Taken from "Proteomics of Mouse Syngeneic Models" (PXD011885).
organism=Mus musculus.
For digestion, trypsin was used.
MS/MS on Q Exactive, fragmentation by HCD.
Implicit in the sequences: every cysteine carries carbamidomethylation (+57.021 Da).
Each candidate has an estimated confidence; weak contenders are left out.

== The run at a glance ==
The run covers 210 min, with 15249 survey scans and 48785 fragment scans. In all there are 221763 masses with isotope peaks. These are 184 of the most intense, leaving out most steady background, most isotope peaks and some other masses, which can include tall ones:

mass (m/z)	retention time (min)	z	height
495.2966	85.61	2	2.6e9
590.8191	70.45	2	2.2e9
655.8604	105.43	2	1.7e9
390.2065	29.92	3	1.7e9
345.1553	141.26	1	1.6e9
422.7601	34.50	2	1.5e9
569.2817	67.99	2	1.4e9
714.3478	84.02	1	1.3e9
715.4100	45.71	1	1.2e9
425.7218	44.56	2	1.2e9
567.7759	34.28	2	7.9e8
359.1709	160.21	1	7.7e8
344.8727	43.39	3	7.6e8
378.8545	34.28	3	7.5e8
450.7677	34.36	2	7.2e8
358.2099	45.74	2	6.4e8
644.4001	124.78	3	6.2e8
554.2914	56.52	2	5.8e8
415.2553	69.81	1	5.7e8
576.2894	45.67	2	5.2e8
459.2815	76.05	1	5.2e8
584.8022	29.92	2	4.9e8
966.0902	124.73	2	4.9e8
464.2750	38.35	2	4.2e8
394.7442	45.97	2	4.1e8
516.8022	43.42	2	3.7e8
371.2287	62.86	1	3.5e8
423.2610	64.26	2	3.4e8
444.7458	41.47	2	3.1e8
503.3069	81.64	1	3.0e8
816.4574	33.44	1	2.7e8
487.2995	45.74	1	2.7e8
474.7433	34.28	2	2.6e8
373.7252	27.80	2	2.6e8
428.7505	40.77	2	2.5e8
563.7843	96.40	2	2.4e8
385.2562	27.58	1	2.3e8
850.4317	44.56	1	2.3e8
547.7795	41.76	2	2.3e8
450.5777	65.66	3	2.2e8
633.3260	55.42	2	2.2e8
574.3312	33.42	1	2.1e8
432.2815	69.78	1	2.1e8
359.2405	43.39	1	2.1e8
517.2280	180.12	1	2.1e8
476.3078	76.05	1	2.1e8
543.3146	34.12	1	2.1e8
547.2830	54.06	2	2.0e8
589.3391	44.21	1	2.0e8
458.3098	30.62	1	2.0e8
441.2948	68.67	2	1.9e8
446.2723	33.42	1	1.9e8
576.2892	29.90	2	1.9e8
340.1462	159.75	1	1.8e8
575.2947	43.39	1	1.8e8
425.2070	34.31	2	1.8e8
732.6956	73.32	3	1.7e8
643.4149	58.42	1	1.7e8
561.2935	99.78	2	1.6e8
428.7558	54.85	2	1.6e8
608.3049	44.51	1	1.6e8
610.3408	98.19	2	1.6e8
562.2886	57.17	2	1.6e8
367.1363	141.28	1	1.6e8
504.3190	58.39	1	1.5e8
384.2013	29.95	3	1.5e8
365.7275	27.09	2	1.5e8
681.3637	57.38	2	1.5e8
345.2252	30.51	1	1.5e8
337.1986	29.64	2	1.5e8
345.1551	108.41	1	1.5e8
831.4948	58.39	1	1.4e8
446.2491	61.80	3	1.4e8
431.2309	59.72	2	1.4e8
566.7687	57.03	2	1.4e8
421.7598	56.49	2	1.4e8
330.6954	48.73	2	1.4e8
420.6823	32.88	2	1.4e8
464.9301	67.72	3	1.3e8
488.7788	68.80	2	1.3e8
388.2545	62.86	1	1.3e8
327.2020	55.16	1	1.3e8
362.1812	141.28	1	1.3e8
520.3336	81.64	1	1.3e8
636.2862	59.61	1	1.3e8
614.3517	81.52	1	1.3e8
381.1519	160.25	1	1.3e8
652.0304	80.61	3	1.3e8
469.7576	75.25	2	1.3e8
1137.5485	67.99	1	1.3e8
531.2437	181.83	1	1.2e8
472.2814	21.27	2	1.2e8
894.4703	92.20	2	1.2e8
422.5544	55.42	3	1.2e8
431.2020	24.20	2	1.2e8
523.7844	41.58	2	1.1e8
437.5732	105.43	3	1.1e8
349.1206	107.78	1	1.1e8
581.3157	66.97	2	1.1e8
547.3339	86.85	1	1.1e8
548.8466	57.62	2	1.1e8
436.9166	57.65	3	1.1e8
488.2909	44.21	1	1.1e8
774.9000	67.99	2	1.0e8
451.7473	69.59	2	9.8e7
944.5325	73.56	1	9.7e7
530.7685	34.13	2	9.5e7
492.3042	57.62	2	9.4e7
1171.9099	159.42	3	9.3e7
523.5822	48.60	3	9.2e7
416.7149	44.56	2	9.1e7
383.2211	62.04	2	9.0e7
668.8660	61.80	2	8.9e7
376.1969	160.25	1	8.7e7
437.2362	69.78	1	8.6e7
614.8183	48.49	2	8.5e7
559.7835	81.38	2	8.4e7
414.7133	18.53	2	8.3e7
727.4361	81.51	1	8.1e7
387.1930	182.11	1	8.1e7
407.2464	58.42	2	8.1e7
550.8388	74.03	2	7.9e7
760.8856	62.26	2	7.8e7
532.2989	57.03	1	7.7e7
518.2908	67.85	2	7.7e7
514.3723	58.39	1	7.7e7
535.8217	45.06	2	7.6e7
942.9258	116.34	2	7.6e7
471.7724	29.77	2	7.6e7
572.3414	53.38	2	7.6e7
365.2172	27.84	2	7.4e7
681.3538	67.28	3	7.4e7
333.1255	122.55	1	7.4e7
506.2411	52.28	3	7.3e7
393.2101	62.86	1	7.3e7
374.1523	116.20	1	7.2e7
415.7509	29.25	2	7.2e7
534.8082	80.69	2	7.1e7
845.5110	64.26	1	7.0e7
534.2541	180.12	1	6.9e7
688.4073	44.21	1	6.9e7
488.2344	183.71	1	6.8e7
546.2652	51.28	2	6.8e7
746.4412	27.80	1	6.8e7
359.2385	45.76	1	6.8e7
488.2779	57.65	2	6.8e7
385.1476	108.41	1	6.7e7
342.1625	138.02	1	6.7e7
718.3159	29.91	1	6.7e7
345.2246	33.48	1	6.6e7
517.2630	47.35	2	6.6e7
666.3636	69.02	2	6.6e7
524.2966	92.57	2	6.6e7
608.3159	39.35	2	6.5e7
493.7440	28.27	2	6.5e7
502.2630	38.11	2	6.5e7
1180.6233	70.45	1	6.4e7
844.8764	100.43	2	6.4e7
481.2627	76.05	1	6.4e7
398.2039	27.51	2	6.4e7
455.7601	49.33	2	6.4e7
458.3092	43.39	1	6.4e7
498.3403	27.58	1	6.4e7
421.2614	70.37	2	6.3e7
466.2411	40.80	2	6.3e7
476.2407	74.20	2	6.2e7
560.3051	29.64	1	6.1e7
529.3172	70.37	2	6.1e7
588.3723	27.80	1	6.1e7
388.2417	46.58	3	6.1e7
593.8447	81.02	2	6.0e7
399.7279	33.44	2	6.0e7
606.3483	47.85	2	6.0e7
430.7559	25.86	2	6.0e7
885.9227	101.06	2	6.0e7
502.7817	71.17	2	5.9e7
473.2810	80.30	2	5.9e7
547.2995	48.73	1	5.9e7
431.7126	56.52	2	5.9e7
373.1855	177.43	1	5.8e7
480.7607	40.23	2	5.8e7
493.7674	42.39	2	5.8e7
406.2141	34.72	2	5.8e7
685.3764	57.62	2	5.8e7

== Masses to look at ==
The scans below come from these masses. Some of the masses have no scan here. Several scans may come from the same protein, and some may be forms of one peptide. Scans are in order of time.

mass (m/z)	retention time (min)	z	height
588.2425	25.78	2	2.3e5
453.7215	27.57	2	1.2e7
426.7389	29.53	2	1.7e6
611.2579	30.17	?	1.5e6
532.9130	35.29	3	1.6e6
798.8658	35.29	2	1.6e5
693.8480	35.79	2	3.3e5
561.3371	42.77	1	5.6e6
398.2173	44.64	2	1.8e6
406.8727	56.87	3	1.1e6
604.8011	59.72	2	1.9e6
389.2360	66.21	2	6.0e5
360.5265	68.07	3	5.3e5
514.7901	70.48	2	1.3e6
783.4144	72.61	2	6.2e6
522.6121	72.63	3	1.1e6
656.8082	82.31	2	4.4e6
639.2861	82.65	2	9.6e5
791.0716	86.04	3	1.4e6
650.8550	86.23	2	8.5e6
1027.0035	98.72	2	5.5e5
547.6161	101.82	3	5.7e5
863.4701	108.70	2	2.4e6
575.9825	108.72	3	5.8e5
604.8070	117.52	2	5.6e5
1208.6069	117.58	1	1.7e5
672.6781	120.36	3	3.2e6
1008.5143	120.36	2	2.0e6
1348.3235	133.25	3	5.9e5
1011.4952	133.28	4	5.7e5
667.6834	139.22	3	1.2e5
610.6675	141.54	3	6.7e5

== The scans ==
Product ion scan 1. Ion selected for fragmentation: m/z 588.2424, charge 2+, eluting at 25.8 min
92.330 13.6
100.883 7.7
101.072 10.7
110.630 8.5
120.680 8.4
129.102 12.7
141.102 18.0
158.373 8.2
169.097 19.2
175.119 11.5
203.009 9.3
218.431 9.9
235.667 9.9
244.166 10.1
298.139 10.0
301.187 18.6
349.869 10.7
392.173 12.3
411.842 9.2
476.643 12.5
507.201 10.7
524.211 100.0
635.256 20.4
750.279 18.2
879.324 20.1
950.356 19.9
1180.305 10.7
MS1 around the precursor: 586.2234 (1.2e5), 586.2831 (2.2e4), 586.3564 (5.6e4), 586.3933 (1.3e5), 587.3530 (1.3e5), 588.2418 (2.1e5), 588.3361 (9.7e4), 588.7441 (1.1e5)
Candidates, best first:
#1 GAPAEDQDCGR: 0.99
Source protein: Sortilin (Sort1, Q6PHU5)
Fragment assignments: {"a(2)": 101.072, "internal AP-28": 141.102, "internal AP": 169.097, "y(1)": 175.119, "internal PAE": 298.139, "y(3)": 392.173, "y(4)": 507.201, "y(9)^2": 524.211, "y(5)": 635.256, "y(6)": 750.279, "y(7)": 879.324, "y(8)": 950.356}

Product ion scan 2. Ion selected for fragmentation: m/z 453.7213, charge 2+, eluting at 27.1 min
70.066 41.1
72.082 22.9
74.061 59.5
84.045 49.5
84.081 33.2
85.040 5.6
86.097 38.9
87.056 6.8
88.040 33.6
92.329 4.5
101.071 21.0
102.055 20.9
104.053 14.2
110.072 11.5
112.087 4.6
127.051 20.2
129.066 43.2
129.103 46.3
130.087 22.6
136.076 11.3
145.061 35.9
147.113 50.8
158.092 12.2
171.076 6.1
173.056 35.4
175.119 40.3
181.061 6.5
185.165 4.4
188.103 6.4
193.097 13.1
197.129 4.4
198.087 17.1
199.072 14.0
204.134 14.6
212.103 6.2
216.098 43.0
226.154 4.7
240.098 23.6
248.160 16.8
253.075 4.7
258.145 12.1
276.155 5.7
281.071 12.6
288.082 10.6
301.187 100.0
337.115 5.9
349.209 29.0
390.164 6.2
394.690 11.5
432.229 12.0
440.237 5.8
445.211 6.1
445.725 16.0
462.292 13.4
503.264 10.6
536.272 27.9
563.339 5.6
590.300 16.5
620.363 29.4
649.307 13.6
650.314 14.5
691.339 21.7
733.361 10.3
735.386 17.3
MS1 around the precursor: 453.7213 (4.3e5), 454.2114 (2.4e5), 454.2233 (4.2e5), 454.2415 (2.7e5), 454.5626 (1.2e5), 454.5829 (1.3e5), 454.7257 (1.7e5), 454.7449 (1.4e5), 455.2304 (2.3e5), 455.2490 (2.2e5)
Candidates, best first:
#1 TNTSAMPGK: 0.99
Source protein: PH-interacting protein (Phip, Q8VDD9)
Fragment assignments: {"imm. P": 70.066, "a(1)": 74.061, "imm. K-17": 84.081, "imm. N": 87.056, "imm. M": 104.053, "y(1)-18": 129.103, "y(1)-17": 130.087, "y(1)": 147.113, "a(2)": 188.103, "b(2)-18": 198.087, "b(2)-17": 199.072, "y(2)": 204.134, "b(2)": 216.098, "y(3)": 301.187, "y(4)": 432.229, "prec-17^2": 445.211, "y(5)": 503.264, "y(6)": 590.300, "y(7)": 691.339}

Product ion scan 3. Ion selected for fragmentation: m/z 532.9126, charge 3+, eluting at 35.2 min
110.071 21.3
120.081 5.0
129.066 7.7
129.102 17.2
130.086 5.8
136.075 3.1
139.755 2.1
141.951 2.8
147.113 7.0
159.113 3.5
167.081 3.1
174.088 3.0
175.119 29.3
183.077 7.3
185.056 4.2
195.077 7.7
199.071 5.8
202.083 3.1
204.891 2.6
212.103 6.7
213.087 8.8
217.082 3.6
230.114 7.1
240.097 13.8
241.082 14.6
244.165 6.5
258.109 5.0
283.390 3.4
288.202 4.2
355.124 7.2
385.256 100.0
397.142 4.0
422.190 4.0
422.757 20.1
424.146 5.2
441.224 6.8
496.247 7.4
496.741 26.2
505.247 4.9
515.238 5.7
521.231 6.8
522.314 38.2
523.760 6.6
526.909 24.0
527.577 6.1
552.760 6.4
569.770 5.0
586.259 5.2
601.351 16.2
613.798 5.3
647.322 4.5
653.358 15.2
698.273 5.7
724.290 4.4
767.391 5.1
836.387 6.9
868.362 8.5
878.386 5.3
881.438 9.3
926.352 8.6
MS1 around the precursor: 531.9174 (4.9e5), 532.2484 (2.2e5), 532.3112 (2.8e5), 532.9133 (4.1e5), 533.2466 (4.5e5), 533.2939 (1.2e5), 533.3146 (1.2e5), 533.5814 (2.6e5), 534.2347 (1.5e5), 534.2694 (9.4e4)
Candidates, best first:
#1 QENSEQNNMHPIR: 0.99
Source protein: PH-interacting protein (Phip, Q8VDD9)
Fragment assignments: {"imm. H": 110.071, "internal NS-28": 174.088, "y(1)": 175.119, "internal SE-18": 199.071, "internal NS": 202.083, "internal SE": 217.082, "a(2)": 230.114, "b(2)-18": 240.097, "b(2)-17": 241.082, "b(2)": 258.109, "y(2)": 288.202, "b(3)-17": 355.124, "y(3)": 385.256, "y(7)^2": 441.224, "y(8)-17^2": 496.741, "y(8)^2": 505.247, "y(4)": 522.314, "prec-18^3": 526.909, "y(9)^2": 569.770, "y(5)": 653.358, "b(6)-18": 698.273, "y(6)": 767.391, "y(7)": 881.438, "b(8)-18": 926.352}

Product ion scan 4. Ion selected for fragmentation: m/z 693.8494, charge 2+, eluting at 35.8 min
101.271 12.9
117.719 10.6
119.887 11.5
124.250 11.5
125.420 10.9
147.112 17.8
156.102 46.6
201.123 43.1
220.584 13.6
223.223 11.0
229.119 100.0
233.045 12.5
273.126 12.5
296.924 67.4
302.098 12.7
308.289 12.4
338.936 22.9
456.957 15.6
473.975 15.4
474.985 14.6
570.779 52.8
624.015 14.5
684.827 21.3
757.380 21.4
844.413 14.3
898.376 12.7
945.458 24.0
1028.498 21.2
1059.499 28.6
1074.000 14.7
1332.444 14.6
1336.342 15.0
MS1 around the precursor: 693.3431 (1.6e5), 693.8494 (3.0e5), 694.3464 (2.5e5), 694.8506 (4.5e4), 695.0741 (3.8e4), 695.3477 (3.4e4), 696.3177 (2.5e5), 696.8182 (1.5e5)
Candidates, best first:
#1 VEVNTSSGEVTHK: 0.99
Source protein: PH-interacting protein (Phip, Q8VDD9)
Fragment assignments: {"y(1)": 147.112, "a(2)": 201.123, "b(2)": 229.119, "y(11)-18^2": 570.779, "y(7)": 757.380, "y(8)": 844.413, "y(9)": 945.458, "y(10)": 1059.499}

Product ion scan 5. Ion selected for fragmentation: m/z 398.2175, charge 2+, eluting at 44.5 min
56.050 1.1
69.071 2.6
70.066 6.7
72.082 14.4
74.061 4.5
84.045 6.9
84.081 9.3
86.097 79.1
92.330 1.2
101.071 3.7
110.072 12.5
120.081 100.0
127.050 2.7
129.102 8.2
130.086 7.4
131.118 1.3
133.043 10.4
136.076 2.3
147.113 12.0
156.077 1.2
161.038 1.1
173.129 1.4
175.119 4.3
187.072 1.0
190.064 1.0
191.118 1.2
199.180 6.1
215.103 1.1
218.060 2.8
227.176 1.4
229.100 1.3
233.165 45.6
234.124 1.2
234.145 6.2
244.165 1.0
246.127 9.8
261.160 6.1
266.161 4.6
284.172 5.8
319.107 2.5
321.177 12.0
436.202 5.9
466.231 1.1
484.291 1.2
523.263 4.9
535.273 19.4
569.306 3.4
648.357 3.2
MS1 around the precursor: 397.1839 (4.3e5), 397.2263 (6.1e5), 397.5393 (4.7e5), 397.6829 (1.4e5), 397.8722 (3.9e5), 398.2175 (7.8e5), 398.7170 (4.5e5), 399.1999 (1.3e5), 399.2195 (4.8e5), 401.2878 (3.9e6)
Candidates, best first:
#1 FIVDSSK: 0.99
Source protein: Probable glutathione peroxidase 8 (Gpx8, Q9D7B7)
Fragment assignments: {"imm. V": 72.082, "imm. K-17": 84.081, "imm. L/I": 86.097, "imm. F": 120.081, "y(1)-18": 129.102, "y(1)-17": 130.086, "y(1)": 147.113, "internal VD": 215.103, "a(2)": 233.165, "y(2)": 234.145, "b(2)": 261.160, "y(3)": 321.177, "y(4)": 436.202, "y(5)": 535.273, "y(6)": 648.357}

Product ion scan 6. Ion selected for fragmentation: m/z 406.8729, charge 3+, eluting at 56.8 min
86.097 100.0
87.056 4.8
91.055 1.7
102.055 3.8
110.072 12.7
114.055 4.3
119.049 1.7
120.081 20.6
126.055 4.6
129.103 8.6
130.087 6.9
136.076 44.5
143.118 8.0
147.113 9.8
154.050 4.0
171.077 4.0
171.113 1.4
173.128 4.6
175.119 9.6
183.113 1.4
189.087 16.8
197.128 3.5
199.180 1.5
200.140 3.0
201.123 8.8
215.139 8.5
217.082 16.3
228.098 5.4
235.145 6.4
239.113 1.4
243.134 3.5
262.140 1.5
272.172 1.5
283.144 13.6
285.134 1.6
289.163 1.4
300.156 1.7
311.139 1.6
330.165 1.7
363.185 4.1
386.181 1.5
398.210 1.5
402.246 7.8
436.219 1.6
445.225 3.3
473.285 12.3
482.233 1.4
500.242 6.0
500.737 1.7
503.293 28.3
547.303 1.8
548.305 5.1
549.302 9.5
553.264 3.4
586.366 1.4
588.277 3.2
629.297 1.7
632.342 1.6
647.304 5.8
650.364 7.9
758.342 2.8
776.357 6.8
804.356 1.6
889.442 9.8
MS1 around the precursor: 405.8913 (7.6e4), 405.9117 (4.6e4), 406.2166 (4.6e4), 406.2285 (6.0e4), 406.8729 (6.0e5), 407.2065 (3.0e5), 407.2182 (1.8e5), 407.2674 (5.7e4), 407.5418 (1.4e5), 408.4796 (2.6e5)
Candidates, best first:
#1 ISELEFHTDK: 0.99
Source protein: PH-interacting protein (Phip, Q8VDD9)
Fragment assignments: {"imm. L/I": 86.097, "imm. E": 102.055, "imm. H": 110.072, "imm. F": 120.081, "y(1)-18": 129.103, "y(1)-17": 130.087, "y(1)": 147.113, "a(2)": 173.128, "b(2)-18": 183.113, "internal SE-28": 189.087, "b(2)": 201.123, "internal EL-28": 215.139, "internal SE": 217.082, "internal HT": 239.113, "internal EL": 243.134, "y(2)": 262.140, "internal FH": 285.134, "b(3)": 330.165, "y(3)": 363.185, "internal FHT": 386.181, "y(7)-18^2": 436.219, "y(7)^2": 445.225, "y(4)-18": 482.233, "y(4)": 500.242, "y(8)-18^2": 500.737, "y(9)^2": 553.264, "y(5)-18": 629.297, "y(5)": 647.304, "y(6)-18": 758.342, "y(6)": 776.357, "y(7)": 889.442}

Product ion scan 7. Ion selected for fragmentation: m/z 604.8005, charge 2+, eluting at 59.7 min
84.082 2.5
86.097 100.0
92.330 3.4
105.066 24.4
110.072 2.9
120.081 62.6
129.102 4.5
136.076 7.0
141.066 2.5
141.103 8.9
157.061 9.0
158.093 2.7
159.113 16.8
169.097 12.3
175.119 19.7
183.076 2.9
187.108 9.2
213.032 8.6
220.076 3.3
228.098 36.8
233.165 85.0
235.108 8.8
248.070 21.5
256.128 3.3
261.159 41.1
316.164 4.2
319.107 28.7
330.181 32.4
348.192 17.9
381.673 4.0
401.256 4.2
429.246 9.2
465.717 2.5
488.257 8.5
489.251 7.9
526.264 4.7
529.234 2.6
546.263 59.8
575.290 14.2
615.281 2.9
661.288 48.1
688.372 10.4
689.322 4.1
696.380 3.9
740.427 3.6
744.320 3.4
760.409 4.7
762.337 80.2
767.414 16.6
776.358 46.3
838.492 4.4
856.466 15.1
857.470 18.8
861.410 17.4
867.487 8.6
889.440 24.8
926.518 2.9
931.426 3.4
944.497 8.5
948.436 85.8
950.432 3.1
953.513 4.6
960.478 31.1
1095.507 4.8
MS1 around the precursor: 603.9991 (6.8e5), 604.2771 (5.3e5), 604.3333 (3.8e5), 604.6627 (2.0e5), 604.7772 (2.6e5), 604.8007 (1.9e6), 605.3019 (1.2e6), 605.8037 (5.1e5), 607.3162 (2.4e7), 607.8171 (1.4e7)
Candidates, best first: not identified
Part of the spectrum fits: SCAISYTSYR (2+), giving y(1) 175.119, b(2) 248.070, b(3) 319.107, y(4) 526.264, y(5) 689.322, y(6) 776.358, y(7) 889.440, y(8) 960.478

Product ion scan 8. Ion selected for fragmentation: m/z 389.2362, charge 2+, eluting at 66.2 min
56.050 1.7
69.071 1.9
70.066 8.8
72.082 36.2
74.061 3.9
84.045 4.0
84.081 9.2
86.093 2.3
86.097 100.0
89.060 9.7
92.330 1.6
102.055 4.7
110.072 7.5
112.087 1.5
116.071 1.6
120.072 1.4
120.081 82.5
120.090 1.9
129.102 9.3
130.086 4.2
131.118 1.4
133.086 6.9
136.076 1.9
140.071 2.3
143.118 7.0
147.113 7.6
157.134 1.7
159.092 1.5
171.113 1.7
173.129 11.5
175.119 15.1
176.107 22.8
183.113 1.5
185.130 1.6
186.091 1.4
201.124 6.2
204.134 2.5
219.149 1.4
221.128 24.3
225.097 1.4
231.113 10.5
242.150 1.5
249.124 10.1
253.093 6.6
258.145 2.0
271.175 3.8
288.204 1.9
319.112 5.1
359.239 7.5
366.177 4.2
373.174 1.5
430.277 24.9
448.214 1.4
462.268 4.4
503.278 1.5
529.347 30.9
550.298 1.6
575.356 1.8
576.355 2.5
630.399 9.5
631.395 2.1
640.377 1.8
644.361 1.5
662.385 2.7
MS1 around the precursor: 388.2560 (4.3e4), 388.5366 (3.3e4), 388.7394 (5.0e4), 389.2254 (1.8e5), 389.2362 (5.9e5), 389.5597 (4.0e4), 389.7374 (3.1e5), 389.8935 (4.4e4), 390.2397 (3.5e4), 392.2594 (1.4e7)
Candidates, best first:
#1 FTVAALR: 0.99
Source protein: N-acetyllactosaminide beta-1,3-N-acetylglucosaminyltransferase 3 (B3gnt3, Q5JCS9)
Fragment assignments: {"imm. V": 72.082, "imm. T": 74.061, "imm. L/I": 86.097, "imm. R-17": 112.087, "imm. F": 120.081, "internal VA-28": 143.118, "internal AL-28": 157.134, "internal VA": 171.113, "internal TV-28": 173.129, "y(1)": 175.119, "internal TV-18": 183.113, "internal AL": 185.130, "internal TV": 201.124, "a(2)": 221.128, "b(2)-18": 231.113, "internal VAA": 242.150, "b(2)": 249.124, "y(2)-17": 271.175, "y(2)": 288.204, "y(3)": 359.239, "y(4)": 430.277, "y(5)": 529.347, "y(6)": 630.399}

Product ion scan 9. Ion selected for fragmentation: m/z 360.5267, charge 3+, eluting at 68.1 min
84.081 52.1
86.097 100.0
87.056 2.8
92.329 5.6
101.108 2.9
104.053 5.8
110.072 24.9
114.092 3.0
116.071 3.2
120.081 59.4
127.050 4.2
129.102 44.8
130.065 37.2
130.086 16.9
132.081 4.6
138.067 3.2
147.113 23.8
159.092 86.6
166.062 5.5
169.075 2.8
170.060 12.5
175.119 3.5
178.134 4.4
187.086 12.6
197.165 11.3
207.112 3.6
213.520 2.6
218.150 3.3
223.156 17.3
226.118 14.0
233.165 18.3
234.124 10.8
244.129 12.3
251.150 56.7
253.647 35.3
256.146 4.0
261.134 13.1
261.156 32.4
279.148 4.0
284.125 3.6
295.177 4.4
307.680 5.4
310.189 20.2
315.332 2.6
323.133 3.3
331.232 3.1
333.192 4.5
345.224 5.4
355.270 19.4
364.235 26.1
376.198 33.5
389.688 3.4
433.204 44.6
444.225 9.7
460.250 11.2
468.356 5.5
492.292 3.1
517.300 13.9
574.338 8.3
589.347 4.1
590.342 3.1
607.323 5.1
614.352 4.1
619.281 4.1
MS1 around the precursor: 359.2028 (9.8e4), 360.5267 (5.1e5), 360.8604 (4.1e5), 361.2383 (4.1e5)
Candidates, best first:
#1 LHIPWGDNK: 0.99
Source protein: Guanine nucleotide-binding protein subunit alpha-13 (Gna13, P27601)
Fragment assignments: {"imm. K-17": 84.081, "imm. L/I": 86.097, "imm. N": 87.056, "imm. K": 101.108, "imm. H": 110.072, "y(1)-18": 129.102, "y(1)-17": 130.086, "y(1)": 147.113, "imm. W": 159.092, "a(2)": 223.156, "y(2)-17": 244.129, "b(2)": 251.150, "y(2)": 261.156, "b(3)": 364.235, "y(4)": 433.204, "y(5)": 619.281}

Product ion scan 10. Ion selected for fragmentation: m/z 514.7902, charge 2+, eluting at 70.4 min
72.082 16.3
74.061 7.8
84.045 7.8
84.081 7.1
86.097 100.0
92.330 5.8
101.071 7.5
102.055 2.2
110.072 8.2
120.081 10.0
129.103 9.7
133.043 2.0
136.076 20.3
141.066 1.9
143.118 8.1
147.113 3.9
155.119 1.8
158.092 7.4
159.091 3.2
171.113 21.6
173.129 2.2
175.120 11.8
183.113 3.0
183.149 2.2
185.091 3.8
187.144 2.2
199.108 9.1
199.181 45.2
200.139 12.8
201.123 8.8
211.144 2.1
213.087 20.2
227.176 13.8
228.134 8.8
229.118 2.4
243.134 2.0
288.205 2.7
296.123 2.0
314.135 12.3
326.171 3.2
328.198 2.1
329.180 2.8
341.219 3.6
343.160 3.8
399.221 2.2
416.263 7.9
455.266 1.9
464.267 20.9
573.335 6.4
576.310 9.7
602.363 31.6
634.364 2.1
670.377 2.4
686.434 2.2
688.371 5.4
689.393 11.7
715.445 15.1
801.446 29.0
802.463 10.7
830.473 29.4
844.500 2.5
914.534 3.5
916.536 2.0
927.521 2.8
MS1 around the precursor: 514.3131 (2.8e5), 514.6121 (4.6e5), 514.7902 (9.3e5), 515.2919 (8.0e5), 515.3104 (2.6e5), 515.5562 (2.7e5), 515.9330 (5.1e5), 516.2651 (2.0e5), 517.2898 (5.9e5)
Candidates, best first:
#1 TPDLSVQLR: 0.99
Source protein: AHNAK nucleoprotein 2 (Ahnak2, A0A7N9VR94)
Fragment assignments: {"imm. V": 72.082, "a(1)": 74.061, "imm. Q-17": 84.045, "imm. L/I": 86.097, "imm. Q": 101.071, "y(1)-17": 158.092, "a(2)": 171.113, "internal LS-28": 173.129, "y(1)": 175.120, "internal LS-18": 183.113, "internal PD-28": 185.091, "b(2)": 199.108, "internal VQ-28": 200.139, "internal LS": 201.123, "internal PD": 213.087, "internal VQ": 228.134, "internal DL": 229.118, "y(2)": 288.205, "b(3)-18": 296.123, "b(3)": 314.135, "internal PDL": 326.171, "internal VQL": 341.219, "y(3)": 416.263, "y(8)-18^2": 455.266, "y(8)^2": 464.267, "y(5)": 602.363, "y(6)": 715.445, "y(7)": 830.473, "y(8)": 927.521}

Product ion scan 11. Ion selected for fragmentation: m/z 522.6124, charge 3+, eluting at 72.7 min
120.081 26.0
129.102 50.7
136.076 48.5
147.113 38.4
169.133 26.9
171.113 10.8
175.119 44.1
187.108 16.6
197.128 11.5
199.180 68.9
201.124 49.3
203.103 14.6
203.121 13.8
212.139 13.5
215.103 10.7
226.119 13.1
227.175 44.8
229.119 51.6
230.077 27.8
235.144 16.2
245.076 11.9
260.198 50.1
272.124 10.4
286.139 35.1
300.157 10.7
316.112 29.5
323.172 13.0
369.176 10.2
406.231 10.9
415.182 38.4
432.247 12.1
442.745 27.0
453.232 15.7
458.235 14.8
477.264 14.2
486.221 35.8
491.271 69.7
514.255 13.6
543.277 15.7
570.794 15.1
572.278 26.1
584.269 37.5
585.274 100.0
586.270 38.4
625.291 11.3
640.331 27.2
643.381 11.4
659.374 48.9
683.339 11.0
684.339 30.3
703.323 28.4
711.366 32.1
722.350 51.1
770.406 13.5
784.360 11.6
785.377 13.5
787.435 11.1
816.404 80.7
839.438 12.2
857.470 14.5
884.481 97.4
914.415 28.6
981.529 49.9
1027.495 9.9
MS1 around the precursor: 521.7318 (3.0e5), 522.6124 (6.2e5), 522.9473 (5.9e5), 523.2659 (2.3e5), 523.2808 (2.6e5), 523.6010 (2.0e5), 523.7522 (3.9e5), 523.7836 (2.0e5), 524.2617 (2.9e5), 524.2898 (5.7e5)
Candidates, best first:
#1 VEADVAPPQVQGDLK: 0.99
Source protein: AHNAK nucleoprotein 2 (Ahnak2, A0A7N9VR94)
Fragment assignments: {"y(1)-18": 129.102, "y(1)": 147.113, "a(2)": 201.124, "b(2)": 229.119, "y(2)": 260.198, "internal ADV": 286.139, "b(3)": 300.157, "internal EAD": 316.112, "internal PPQ": 323.172, "b(4)": 415.182, "y(4)": 432.247, "y(8)^2": 442.745, "y(9)^2": 491.271, "b(5)": 514.255, "y(5)-17": 543.277, "internal PQVQGD": 625.291, "y(6)": 659.374, "y(7)-17": 770.406, "y(7)": 787.435, "y(8)": 884.481, "y(9)": 981.529}
Apparently also in the isolation window: GGDEVMFMR (2+), giving y(1) 175.119, b(3) 230.077, y(3) 453.232, y(4) 584.269, y(5) 683.339

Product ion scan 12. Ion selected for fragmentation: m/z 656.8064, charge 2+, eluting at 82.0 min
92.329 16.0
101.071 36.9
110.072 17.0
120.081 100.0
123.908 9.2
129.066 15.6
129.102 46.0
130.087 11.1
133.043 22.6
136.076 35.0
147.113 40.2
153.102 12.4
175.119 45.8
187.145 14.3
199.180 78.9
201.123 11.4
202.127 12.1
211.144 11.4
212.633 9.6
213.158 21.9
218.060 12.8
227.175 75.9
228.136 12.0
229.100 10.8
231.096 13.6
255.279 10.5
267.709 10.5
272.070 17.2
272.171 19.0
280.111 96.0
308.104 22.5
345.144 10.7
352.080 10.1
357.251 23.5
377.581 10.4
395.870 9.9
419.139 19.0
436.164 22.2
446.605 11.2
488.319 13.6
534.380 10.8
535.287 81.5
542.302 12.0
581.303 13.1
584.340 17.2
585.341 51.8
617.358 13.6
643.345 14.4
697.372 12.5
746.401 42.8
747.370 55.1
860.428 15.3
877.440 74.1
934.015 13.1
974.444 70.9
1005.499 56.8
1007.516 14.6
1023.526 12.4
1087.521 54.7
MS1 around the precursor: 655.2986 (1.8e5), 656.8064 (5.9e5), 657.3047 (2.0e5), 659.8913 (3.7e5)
Candidates, best first:
#1 CFQMEETVLR: 0.99
Source protein: Guanine nucleotide-binding protein-like 3-like protein (Gnl3l, Q6PGG6)
Fragment assignments: {"imm. Q": 101.071, "imm. F": 120.081, "a(1)": 133.043, "y(1)": 175.119, "a(2)": 280.111, "b(2)": 308.104, "b(3)-17": 419.139, "b(3)": 436.164, "y(4)": 488.319, "y(5)": 617.358, "y(6)": 746.401, "y(7)": 877.440, "y(8)": 1005.499}

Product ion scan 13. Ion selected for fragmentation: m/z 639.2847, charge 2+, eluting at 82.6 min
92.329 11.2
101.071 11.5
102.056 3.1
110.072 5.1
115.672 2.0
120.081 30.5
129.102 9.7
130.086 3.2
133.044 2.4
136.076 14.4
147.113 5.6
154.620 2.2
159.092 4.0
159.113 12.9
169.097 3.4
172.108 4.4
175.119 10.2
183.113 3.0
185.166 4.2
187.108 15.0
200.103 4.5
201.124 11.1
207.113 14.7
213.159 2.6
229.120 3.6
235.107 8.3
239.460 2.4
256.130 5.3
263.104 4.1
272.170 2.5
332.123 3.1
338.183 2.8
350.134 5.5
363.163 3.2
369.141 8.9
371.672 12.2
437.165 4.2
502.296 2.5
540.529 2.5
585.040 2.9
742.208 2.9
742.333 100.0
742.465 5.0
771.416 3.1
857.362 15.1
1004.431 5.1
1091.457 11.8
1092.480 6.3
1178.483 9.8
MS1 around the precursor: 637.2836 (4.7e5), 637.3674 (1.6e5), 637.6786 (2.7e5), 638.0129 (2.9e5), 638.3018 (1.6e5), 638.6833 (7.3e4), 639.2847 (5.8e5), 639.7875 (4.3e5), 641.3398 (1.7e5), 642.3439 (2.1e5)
Candidates, best first:
#1 VSSFDPCFYR: 0.99
Source protein: N-acetyllactosaminide beta-1,3-N-acetylglucosaminyltransferase 3 (B3gnt3, Q5JCS9)
Fragment assignments: {"imm. F": 120.081, "imm. C(cam)": 133.044, "imm. Y": 136.076, "a(2)": 159.113, "b(2)-18": 169.097, "y(1)": 175.119, "b(2)": 187.108, "internal SF-28": 207.113, "internal SF": 235.107, "b(3)-18": 256.130, "internal FD": 263.104, "internal SFD-18": 332.123, "y(2)": 338.183, "internal SFD": 350.134, "y(5)^2": 371.672, "internal SSFD": 437.165, "y(5)": 742.333, "y(6)": 857.362, "y(7)": 1004.431, "y(8)": 1091.457, "y(9)": 1178.483}

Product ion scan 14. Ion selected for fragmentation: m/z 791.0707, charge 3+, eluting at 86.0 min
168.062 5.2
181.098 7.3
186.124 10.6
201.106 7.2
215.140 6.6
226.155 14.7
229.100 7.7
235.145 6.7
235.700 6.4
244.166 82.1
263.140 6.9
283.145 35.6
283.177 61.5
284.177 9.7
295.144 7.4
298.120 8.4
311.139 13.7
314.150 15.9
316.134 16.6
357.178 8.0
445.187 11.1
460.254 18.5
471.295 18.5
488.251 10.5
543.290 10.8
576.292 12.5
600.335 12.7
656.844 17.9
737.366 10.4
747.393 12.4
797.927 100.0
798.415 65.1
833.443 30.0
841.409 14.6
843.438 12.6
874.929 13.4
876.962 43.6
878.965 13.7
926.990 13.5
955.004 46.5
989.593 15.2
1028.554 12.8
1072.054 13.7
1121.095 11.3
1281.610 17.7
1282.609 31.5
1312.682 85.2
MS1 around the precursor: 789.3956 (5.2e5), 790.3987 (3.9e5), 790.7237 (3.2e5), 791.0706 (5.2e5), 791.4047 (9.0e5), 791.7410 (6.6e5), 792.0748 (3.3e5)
Candidates, best first:
#1 MPSFGVSAPGKPSQEASLEVGAPK: 0.90
Source protein: AHNAK nucleoprotein 2 (Ahnak2, A0A7N9VR94)
Fragment assignments: {"internal GK": 186.124, "a(2)": 201.106, "y(2)-18": 226.155, "b(2)": 229.100, "y(2)": 244.166, "internal PGK": 283.177, "b(3)-18": 298.120, "b(3)": 316.134, "internal EVGA": 357.178, "b(4)-18": 445.187, "y(5)": 471.295, "internal PSFGV": 488.251, "y(6)": 600.335, "y(13)^2": 656.844, "y(23)^3": 747.393, "y(16)^2": 797.927, "y(17)^2": 833.443, "y(18)^2": 876.962, "y(20)^2": 955.004, "y(21)^2": 1028.554, "y(22)^2": 1072.054, "y(13)": 1312.682}

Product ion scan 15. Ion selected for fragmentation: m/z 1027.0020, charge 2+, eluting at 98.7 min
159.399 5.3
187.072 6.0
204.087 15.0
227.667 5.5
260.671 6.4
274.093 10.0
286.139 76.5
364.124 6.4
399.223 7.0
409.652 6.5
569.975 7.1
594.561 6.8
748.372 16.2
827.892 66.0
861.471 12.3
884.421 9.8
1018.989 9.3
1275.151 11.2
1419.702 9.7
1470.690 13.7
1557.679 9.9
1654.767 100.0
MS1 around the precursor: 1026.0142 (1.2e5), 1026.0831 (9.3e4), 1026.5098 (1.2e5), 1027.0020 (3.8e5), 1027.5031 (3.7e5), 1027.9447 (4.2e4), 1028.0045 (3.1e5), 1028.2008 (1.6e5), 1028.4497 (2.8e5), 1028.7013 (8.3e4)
Candidates, best first:
#1 ADVLPSSTCNFLSETNAVK: 0.90
Source protein: PH-interacting protein (Phip, Q8VDD9)
Fragment assignments: {"b(2)": 187.072, "b(3)": 286.139, "b(4)": 399.223, "y(7)": 748.372, "y(15)^2": 827.892, "y(8)": 861.471, "y(16)^2": 884.421, "y(13)": 1470.690, "y(15)": 1654.767}

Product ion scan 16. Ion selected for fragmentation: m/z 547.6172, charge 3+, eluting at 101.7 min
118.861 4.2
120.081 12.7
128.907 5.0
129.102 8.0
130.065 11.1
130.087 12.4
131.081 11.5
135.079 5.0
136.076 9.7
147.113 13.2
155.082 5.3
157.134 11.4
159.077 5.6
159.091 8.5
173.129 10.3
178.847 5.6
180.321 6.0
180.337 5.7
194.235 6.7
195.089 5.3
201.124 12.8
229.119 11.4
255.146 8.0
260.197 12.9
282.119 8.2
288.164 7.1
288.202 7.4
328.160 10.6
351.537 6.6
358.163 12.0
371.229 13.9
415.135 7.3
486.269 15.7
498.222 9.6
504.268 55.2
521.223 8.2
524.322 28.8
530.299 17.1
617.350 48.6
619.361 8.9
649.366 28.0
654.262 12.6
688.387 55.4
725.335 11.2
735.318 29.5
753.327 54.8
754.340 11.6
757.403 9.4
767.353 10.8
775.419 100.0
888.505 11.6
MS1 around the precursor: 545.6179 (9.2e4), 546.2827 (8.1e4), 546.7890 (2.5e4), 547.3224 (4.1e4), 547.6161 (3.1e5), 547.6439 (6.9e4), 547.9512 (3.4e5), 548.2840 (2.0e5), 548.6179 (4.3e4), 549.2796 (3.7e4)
Candidates, best first:
#1 VDGHSWALSAIDELK: 0.99
Source protein: Nuclear pore complex protein Nup155 (Nup155, Q99P88)
Fragment assignments: {"y(1)-18": 129.102, "y(1)-17": 130.087, "internal SA-28": 131.081, "y(1)": 147.113, "internal SA": 159.077, "imm. W": 159.091, "internal LS-28": 173.129, "internal GH": 195.089, "internal LS": 201.124, "internal ID": 229.119, "y(2)": 260.197, "internal GHS": 282.119, "internal IDE": 358.163, "y(3)-18": 371.229, "y(4)": 504.268, "y(5)": 617.350, "y(6)": 688.387, "a(7)": 725.335, "b(7)-18": 735.318, "b(7)": 753.327, "y(7)-18": 757.403, "y(7)": 775.419, "y(8)": 888.505}

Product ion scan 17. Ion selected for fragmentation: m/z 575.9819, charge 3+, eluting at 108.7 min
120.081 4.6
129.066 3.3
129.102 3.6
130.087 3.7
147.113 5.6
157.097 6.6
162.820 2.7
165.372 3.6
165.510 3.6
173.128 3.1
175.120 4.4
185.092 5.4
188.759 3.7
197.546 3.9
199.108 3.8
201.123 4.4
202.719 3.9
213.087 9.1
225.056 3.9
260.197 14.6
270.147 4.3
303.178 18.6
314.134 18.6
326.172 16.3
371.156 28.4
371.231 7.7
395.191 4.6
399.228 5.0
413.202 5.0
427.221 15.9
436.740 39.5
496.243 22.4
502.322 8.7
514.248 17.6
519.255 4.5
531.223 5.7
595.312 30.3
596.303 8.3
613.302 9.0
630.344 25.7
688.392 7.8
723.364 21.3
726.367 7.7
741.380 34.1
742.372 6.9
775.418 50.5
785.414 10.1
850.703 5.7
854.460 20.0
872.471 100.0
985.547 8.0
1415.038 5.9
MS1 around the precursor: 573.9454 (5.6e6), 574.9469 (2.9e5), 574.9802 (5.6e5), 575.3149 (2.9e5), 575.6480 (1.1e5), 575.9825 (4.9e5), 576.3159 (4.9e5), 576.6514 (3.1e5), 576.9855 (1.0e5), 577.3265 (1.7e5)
Candidates, best first:
#1 TPDLSVQLPSADLELK: 0.99
Source protein: AHNAK nucleoprotein 2 (Ahnak2, A0A7N9VR94)
Fragment assignments: {"y(1)-18": 129.102, "y(1)-17": 130.087, "y(1)": 147.113, "internal PS-28": 157.097, "internal LS-28": 173.128, "internal PS": 185.092, "b(2)": 199.108, "internal LS": 201.123, "internal PD": 213.087, "y(2)": 260.197, "b(3)": 314.134, "internal PDL": 326.172, "internal PSAD": 371.156, "y(3)-18": 371.231, "internal PDLS": 413.202, "b(4)": 427.221, "y(8)^2": 436.740, "b(5)-18": 496.243, "y(4)": 502.322, "b(5)": 514.248, "b(6)-18": 595.312, "y(6)": 688.392, "b(7)-18": 723.364, "b(7)": 741.380, "y(7)": 775.418, "b(8)": 854.460, "y(8)": 872.471, "y(9)": 985.547}

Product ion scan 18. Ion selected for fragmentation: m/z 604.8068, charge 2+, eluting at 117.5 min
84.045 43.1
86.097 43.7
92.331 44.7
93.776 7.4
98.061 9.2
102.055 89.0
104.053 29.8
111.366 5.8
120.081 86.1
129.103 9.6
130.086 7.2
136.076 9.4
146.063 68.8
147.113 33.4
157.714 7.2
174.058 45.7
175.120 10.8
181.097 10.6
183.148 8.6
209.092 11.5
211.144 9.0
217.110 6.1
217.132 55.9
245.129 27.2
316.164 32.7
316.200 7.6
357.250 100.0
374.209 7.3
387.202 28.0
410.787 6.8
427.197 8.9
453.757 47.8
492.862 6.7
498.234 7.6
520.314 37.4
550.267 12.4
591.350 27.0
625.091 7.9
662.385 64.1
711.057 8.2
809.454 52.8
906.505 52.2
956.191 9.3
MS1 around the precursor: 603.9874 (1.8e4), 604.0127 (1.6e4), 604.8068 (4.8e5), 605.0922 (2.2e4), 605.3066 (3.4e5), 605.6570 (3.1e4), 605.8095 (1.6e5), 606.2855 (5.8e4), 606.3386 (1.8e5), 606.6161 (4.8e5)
Candidates, best first:
#1 [+42.0106]-MEPFAAYPLK: 0.99
Source protein: Probable glutathione peroxidase 8 (Gpx8, Q9D7B7)
Fragment assignments: {"imm. E-18": 84.045, "imm. L/I": 86.097, "imm. E": 102.055, "imm. M": 104.053, "imm. F": 120.081, "y(1)-18": 129.103, "y(1)-17": 130.086, "imm. Y": 136.076, "a(1)": 146.063, "y(1)": 147.113, "b(1)": 174.058, "internal PL-28": 183.148, "internal PL": 211.144, "internal PF-28": 217.132, "internal PF": 245.129, "internal PFA": 316.164, "y(3)": 357.250, "internal YPL": 374.209, "internal PFAA": 387.202, "y(8)^2": 453.757, "y(4)": 520.314, "internal PFAAY": 550.267, "y(5)": 591.350, "y(6)": 662.385, "y(7)": 809.454, "y(8)": 906.505}

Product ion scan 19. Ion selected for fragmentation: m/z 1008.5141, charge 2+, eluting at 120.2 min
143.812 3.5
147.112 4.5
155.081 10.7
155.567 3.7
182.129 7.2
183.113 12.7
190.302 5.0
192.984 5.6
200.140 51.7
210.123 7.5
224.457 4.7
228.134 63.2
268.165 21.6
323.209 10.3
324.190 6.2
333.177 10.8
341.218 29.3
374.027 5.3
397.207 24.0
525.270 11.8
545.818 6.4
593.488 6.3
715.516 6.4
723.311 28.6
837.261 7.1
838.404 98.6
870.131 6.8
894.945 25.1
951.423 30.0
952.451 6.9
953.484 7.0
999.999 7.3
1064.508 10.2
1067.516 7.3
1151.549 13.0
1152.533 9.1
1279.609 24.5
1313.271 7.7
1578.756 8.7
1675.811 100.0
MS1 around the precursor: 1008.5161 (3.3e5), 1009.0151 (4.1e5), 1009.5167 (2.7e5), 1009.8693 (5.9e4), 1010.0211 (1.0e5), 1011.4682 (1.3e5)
Candidates, best first:
#1 QVIPGLEQSLLDMCVGEK: 0.99
Source protein: Peptidyl-prolyl cis-trans isomerase FKBP11 (Fkbp11, Q9D1M7)
Fragment assignments: {"y(1)": 147.112, "internal PG": 155.081, "a(2)": 200.140, "b(2)-18": 210.123, "b(2)": 228.134, "internal IPG": 268.165, "b(3)-18": 323.209, "b(3)-17": 324.190, "y(3)": 333.177, "b(3)": 341.218, "internal PGLE": 397.207, "internal PGLEQ": 525.270, "y(6)": 723.311, "y(15)^2": 838.404, "y(16)^2": 894.945, "y(8)": 951.423, "prec-17^2": 999.999, "y(9)": 1064.508, "y(10)": 1151.549, "y(11)": 1279.609, "y(14)": 1578.756, "y(15)": 1675.811}

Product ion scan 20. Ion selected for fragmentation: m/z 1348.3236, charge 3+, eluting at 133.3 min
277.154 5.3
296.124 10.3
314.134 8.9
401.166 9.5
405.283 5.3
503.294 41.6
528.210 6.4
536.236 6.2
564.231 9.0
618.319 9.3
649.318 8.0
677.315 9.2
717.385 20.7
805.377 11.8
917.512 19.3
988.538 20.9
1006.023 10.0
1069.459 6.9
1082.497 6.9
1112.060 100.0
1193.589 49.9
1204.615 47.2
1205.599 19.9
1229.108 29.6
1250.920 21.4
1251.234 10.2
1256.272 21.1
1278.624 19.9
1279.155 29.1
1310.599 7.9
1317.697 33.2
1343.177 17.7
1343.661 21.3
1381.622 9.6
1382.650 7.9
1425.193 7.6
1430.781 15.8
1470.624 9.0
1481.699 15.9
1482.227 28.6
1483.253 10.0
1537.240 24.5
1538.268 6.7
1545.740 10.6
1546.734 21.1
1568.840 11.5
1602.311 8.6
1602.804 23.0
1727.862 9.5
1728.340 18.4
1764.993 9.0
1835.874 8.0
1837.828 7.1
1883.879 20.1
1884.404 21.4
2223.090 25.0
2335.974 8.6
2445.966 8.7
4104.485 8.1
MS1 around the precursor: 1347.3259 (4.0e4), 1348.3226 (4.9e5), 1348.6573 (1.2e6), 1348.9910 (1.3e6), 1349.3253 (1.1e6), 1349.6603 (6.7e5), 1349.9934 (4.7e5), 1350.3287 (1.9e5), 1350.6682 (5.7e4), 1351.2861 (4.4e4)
Candidates, best first:
#1 LYPSESYLQNYEVAYPDCSPVHLISEASLVDLNTR: 0.99
Source protein: Mitochondrial amidoxime reducing component 2 (Mtarc2, Q922Q1)
Fragment assignments: {"b(2)": 277.154, "internal PSE-18": 296.124, "internal PSE": 314.134, "internal PSES": 401.166, "y(4)": 503.294, "internal PSESY": 564.231, "y(5)": 618.319, "a(6)": 649.318, "b(6)": 677.315, "y(6)": 717.385, "y(8)": 917.512, "y(9)": 988.538, "y(18)^2": 1006.023, "y(20)^2": 1112.060, "y(21)^2": 1193.589, "y(11)": 1204.615, "y(22)^2": 1229.108, "y(33)^3": 1256.272, "y(23)^2": 1278.624, "y(12)": 1317.697, "y(24)^2": 1343.177, "y(13)": 1430.781, "b(12)-17": 1470.624, "y(26)^2": 1481.699, "y(27)-17^2": 1537.240, "y(27)^2": 1545.740, "y(28)^2": 1602.311, "y(28)^2 isotope": 1602.804, "y(33)^2": 1883.879, "b(33)^2": 1884.404, "y(20)": 2223.090}

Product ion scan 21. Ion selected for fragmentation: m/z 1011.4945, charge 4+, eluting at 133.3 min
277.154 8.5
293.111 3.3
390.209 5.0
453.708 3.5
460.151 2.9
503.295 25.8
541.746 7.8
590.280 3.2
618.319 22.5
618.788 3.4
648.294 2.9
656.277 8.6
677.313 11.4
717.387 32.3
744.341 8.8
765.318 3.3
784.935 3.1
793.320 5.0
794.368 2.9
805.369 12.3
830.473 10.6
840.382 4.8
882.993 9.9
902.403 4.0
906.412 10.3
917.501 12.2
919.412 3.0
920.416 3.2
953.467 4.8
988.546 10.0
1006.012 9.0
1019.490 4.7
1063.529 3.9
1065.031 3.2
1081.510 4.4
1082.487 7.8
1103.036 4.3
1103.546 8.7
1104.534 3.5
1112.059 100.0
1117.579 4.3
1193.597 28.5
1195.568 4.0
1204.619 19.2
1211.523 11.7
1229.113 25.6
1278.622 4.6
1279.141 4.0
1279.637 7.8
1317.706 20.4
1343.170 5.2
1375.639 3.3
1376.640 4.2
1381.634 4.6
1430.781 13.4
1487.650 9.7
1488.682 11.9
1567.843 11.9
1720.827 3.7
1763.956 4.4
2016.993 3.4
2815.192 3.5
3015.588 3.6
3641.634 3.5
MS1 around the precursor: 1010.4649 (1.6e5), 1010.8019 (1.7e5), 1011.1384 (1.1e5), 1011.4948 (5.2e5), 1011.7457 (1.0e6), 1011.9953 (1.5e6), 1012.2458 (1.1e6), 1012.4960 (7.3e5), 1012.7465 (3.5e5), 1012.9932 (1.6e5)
The same neutral mass as scan 20, in a different charge state and at about the same time. Shared peaks include scan 20's y(12), y(13), y(18)^2, y(20)^2, y(21)^2, y(22)^2, y(23)^2 and y(24)^2.
Candidates, best first:
#1 LYPSESYLQNYEVAYPDCSPVHLISEASLVDLNTR: 0.99
Source protein: Mitochondrial amidoxime reducing component 2 (Mtarc2, Q922Q1)
Fragment assignments: {"b(2)": 277.154, "internal YE": 293.111, "y(3)": 390.209, "internal PDCS": 460.151, "y(4)": 503.295, "b(5)": 590.280, "y(5)": 618.319, "b(6)": 677.313, "y(6)": 717.387, "y(7)": 830.473, "b(7)": 840.382, "y(8)": 917.501, "b(8)": 953.467, "y(9)": 988.546, "y(18)^2": 1006.012, "y(19)^2": 1063.529, "b(9)": 1081.510, "y(20)-18^2": 1103.036, "y(20)-17^2": 1103.546, "y(20)^2": 1112.059, "y(10)": 1117.579, "y(21)^2": 1193.597, "b(10)": 1195.568, "y(11)": 1204.619, "y(22)^2": 1229.113, "y(23)^2": 1278.622, "y(12)": 1317.706, "y(24)^2": 1343.170, "y(13)": 1430.781, "b(12)": 1487.650, "y(14)": 1567.843, "y(16)": 1763.956}

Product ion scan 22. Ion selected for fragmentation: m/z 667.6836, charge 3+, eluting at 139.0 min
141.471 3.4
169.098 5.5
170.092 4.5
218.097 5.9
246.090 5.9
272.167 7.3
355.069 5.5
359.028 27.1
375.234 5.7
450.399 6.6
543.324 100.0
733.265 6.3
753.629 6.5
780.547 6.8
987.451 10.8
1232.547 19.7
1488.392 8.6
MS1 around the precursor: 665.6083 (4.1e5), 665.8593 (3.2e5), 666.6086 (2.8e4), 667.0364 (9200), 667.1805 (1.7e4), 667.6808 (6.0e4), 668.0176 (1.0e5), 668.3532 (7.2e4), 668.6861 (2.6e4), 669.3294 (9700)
Candidates, best first:
#1 NMVDYHLIMDLIPAISR: 0.90
Source protein: RNA cytidine acetyltransferase (Nat10, Q8K224)
Fragment assignments: {"internal PA": 169.098, "a(2)": 218.097, "b(2)": 246.090, "y(5)^2": 272.167, "y(3)": 375.234, "y(5)": 543.324, "b(10)": 1232.547}

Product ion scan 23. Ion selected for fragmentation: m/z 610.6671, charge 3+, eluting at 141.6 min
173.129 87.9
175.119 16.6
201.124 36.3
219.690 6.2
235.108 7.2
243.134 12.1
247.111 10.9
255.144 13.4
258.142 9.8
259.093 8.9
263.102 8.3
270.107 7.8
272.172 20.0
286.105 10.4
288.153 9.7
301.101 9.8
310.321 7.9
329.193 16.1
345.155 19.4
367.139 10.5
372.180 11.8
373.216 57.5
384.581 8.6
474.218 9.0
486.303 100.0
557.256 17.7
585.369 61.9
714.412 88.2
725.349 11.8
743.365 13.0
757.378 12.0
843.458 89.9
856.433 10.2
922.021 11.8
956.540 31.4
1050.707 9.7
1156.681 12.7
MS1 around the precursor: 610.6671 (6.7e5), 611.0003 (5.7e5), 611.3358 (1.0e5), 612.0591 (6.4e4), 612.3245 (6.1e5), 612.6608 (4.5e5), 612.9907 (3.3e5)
Candidates, best first:
#1 TVSSEAVSLLEEVITPR: 0.99
Source protein: RNA cytidine acetyltransferase (Nat10, Q8K224)
Fragment assignments: {"a(2)": 173.129, "y(1)": 175.119, "b(2)": 201.124, "internal LE": 243.134, "y(2)-17": 255.144, "internal EE": 259.093, "y(2)": 272.172, "b(3)": 288.153, "y(3)": 373.216, "y(4)": 486.303, "b(6)-18": 557.256, "y(5)": 585.369, "y(6)": 714.412, "b(8)-18": 743.365, "y(7)": 843.458, "b(9)-18": 856.433, "y(8)": 956.540}

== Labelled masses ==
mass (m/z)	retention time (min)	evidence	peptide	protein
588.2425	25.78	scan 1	GAPAEDQDCGR	Sort1
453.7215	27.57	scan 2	TNTSAMPGK	Phip
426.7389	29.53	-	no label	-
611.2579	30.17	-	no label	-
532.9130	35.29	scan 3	QENSEQNNMHPIR	Phip
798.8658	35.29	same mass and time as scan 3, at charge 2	QENSEQNNMHPIR	Phip
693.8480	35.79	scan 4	VEVNTSSGEVTHK	Phip
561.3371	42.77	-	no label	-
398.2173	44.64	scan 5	FIVDSSK	Gpx8
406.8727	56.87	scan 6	ISELEFHTDK	Phip
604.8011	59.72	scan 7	no label	-
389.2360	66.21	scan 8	FTVAALR	B3gnt3
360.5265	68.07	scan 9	LHIPWGDNK	Gna13
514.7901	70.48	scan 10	TPDLSVQLR	Ahnak2
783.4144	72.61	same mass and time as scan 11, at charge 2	VEADVAPPQVQGDLK	Ahnak2
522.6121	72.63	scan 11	VEADVAPPQVQGDLK	Ahnak2
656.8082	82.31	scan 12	CFQMEETVLR	Gnl3l
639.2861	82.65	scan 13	VSSFDPCFYR	B3gnt3
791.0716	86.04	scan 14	MPSFGVSAPGKPSQEASLEVGAPK	Ahnak2
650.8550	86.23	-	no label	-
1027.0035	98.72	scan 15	ADVLPSSTCNFLSETNAVK	Phip
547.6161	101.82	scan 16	VDGHSWALSAIDELK	Nup155
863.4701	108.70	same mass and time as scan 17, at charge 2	TPDLSVQLPSADLELK	Ahnak2
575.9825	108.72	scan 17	TPDLSVQLPSADLELK	Ahnak2
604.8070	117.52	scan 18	[+42.0106]-MEPFAAYPLK	Gpx8
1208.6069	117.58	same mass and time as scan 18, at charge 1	[+42.0106]-MEPFAAYPLK	Gpx8
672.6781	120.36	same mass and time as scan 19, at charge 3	QVIPGLEQSLLDMCVGEK	Fkbp11
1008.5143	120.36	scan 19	QVIPGLEQSLLDMCVGEK	Fkbp11
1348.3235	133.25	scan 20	LYPSESYLQNYEVAYPDCSPVHLISEASLVDLNTR	Mtarc2
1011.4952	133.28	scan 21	LYPSESYLQNYEVAYPDCSPVHLISEASLVDLNTR	Mtarc2
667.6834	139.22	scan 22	NMVDYHLIMDLIPAISR	Nat10
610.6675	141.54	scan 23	TVSSEAVSLLEEVITPR	Nat10

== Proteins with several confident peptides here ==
- Scans 2, 3, 4, 6 and 15: 5 peptides of PH-interacting protein (Phip, Q8VDD9). These scans cover residues 358-367, 1534-1542, 1645-1657 and 1671-1702 of its 1821 residues.
- Scans 5 and 18: 2 peptides of Probable glutathione peroxidase 8 (Gpx8, Q9D7B7). These scans cover residues 1-10 and 153-159 of its 209 residues.
- Scans 8 and 13: 2 peptides of N-acetyllactosaminide beta-1,3-N-acetylglucosaminyltransferase 3 (B3gnt3, Q5JCS9). These scans cover residues 278-284 and 329-338 of its 372 residues.
- Scans 10, 11, 14 and 17: 4 peptides of AHNAK nucleoprotein 2 (Ahnak2, A0A7N9VR94). These scans cover residues 525-555, 1711-1734 and 1750-1758 of its 3501 residues.
- Scans 22 and 23: 2 peptides of RNA cytidine acetyltransferase (Nat10, Q8K224). These scans cover residues 672-688 and 831-847 of its 1024 residues.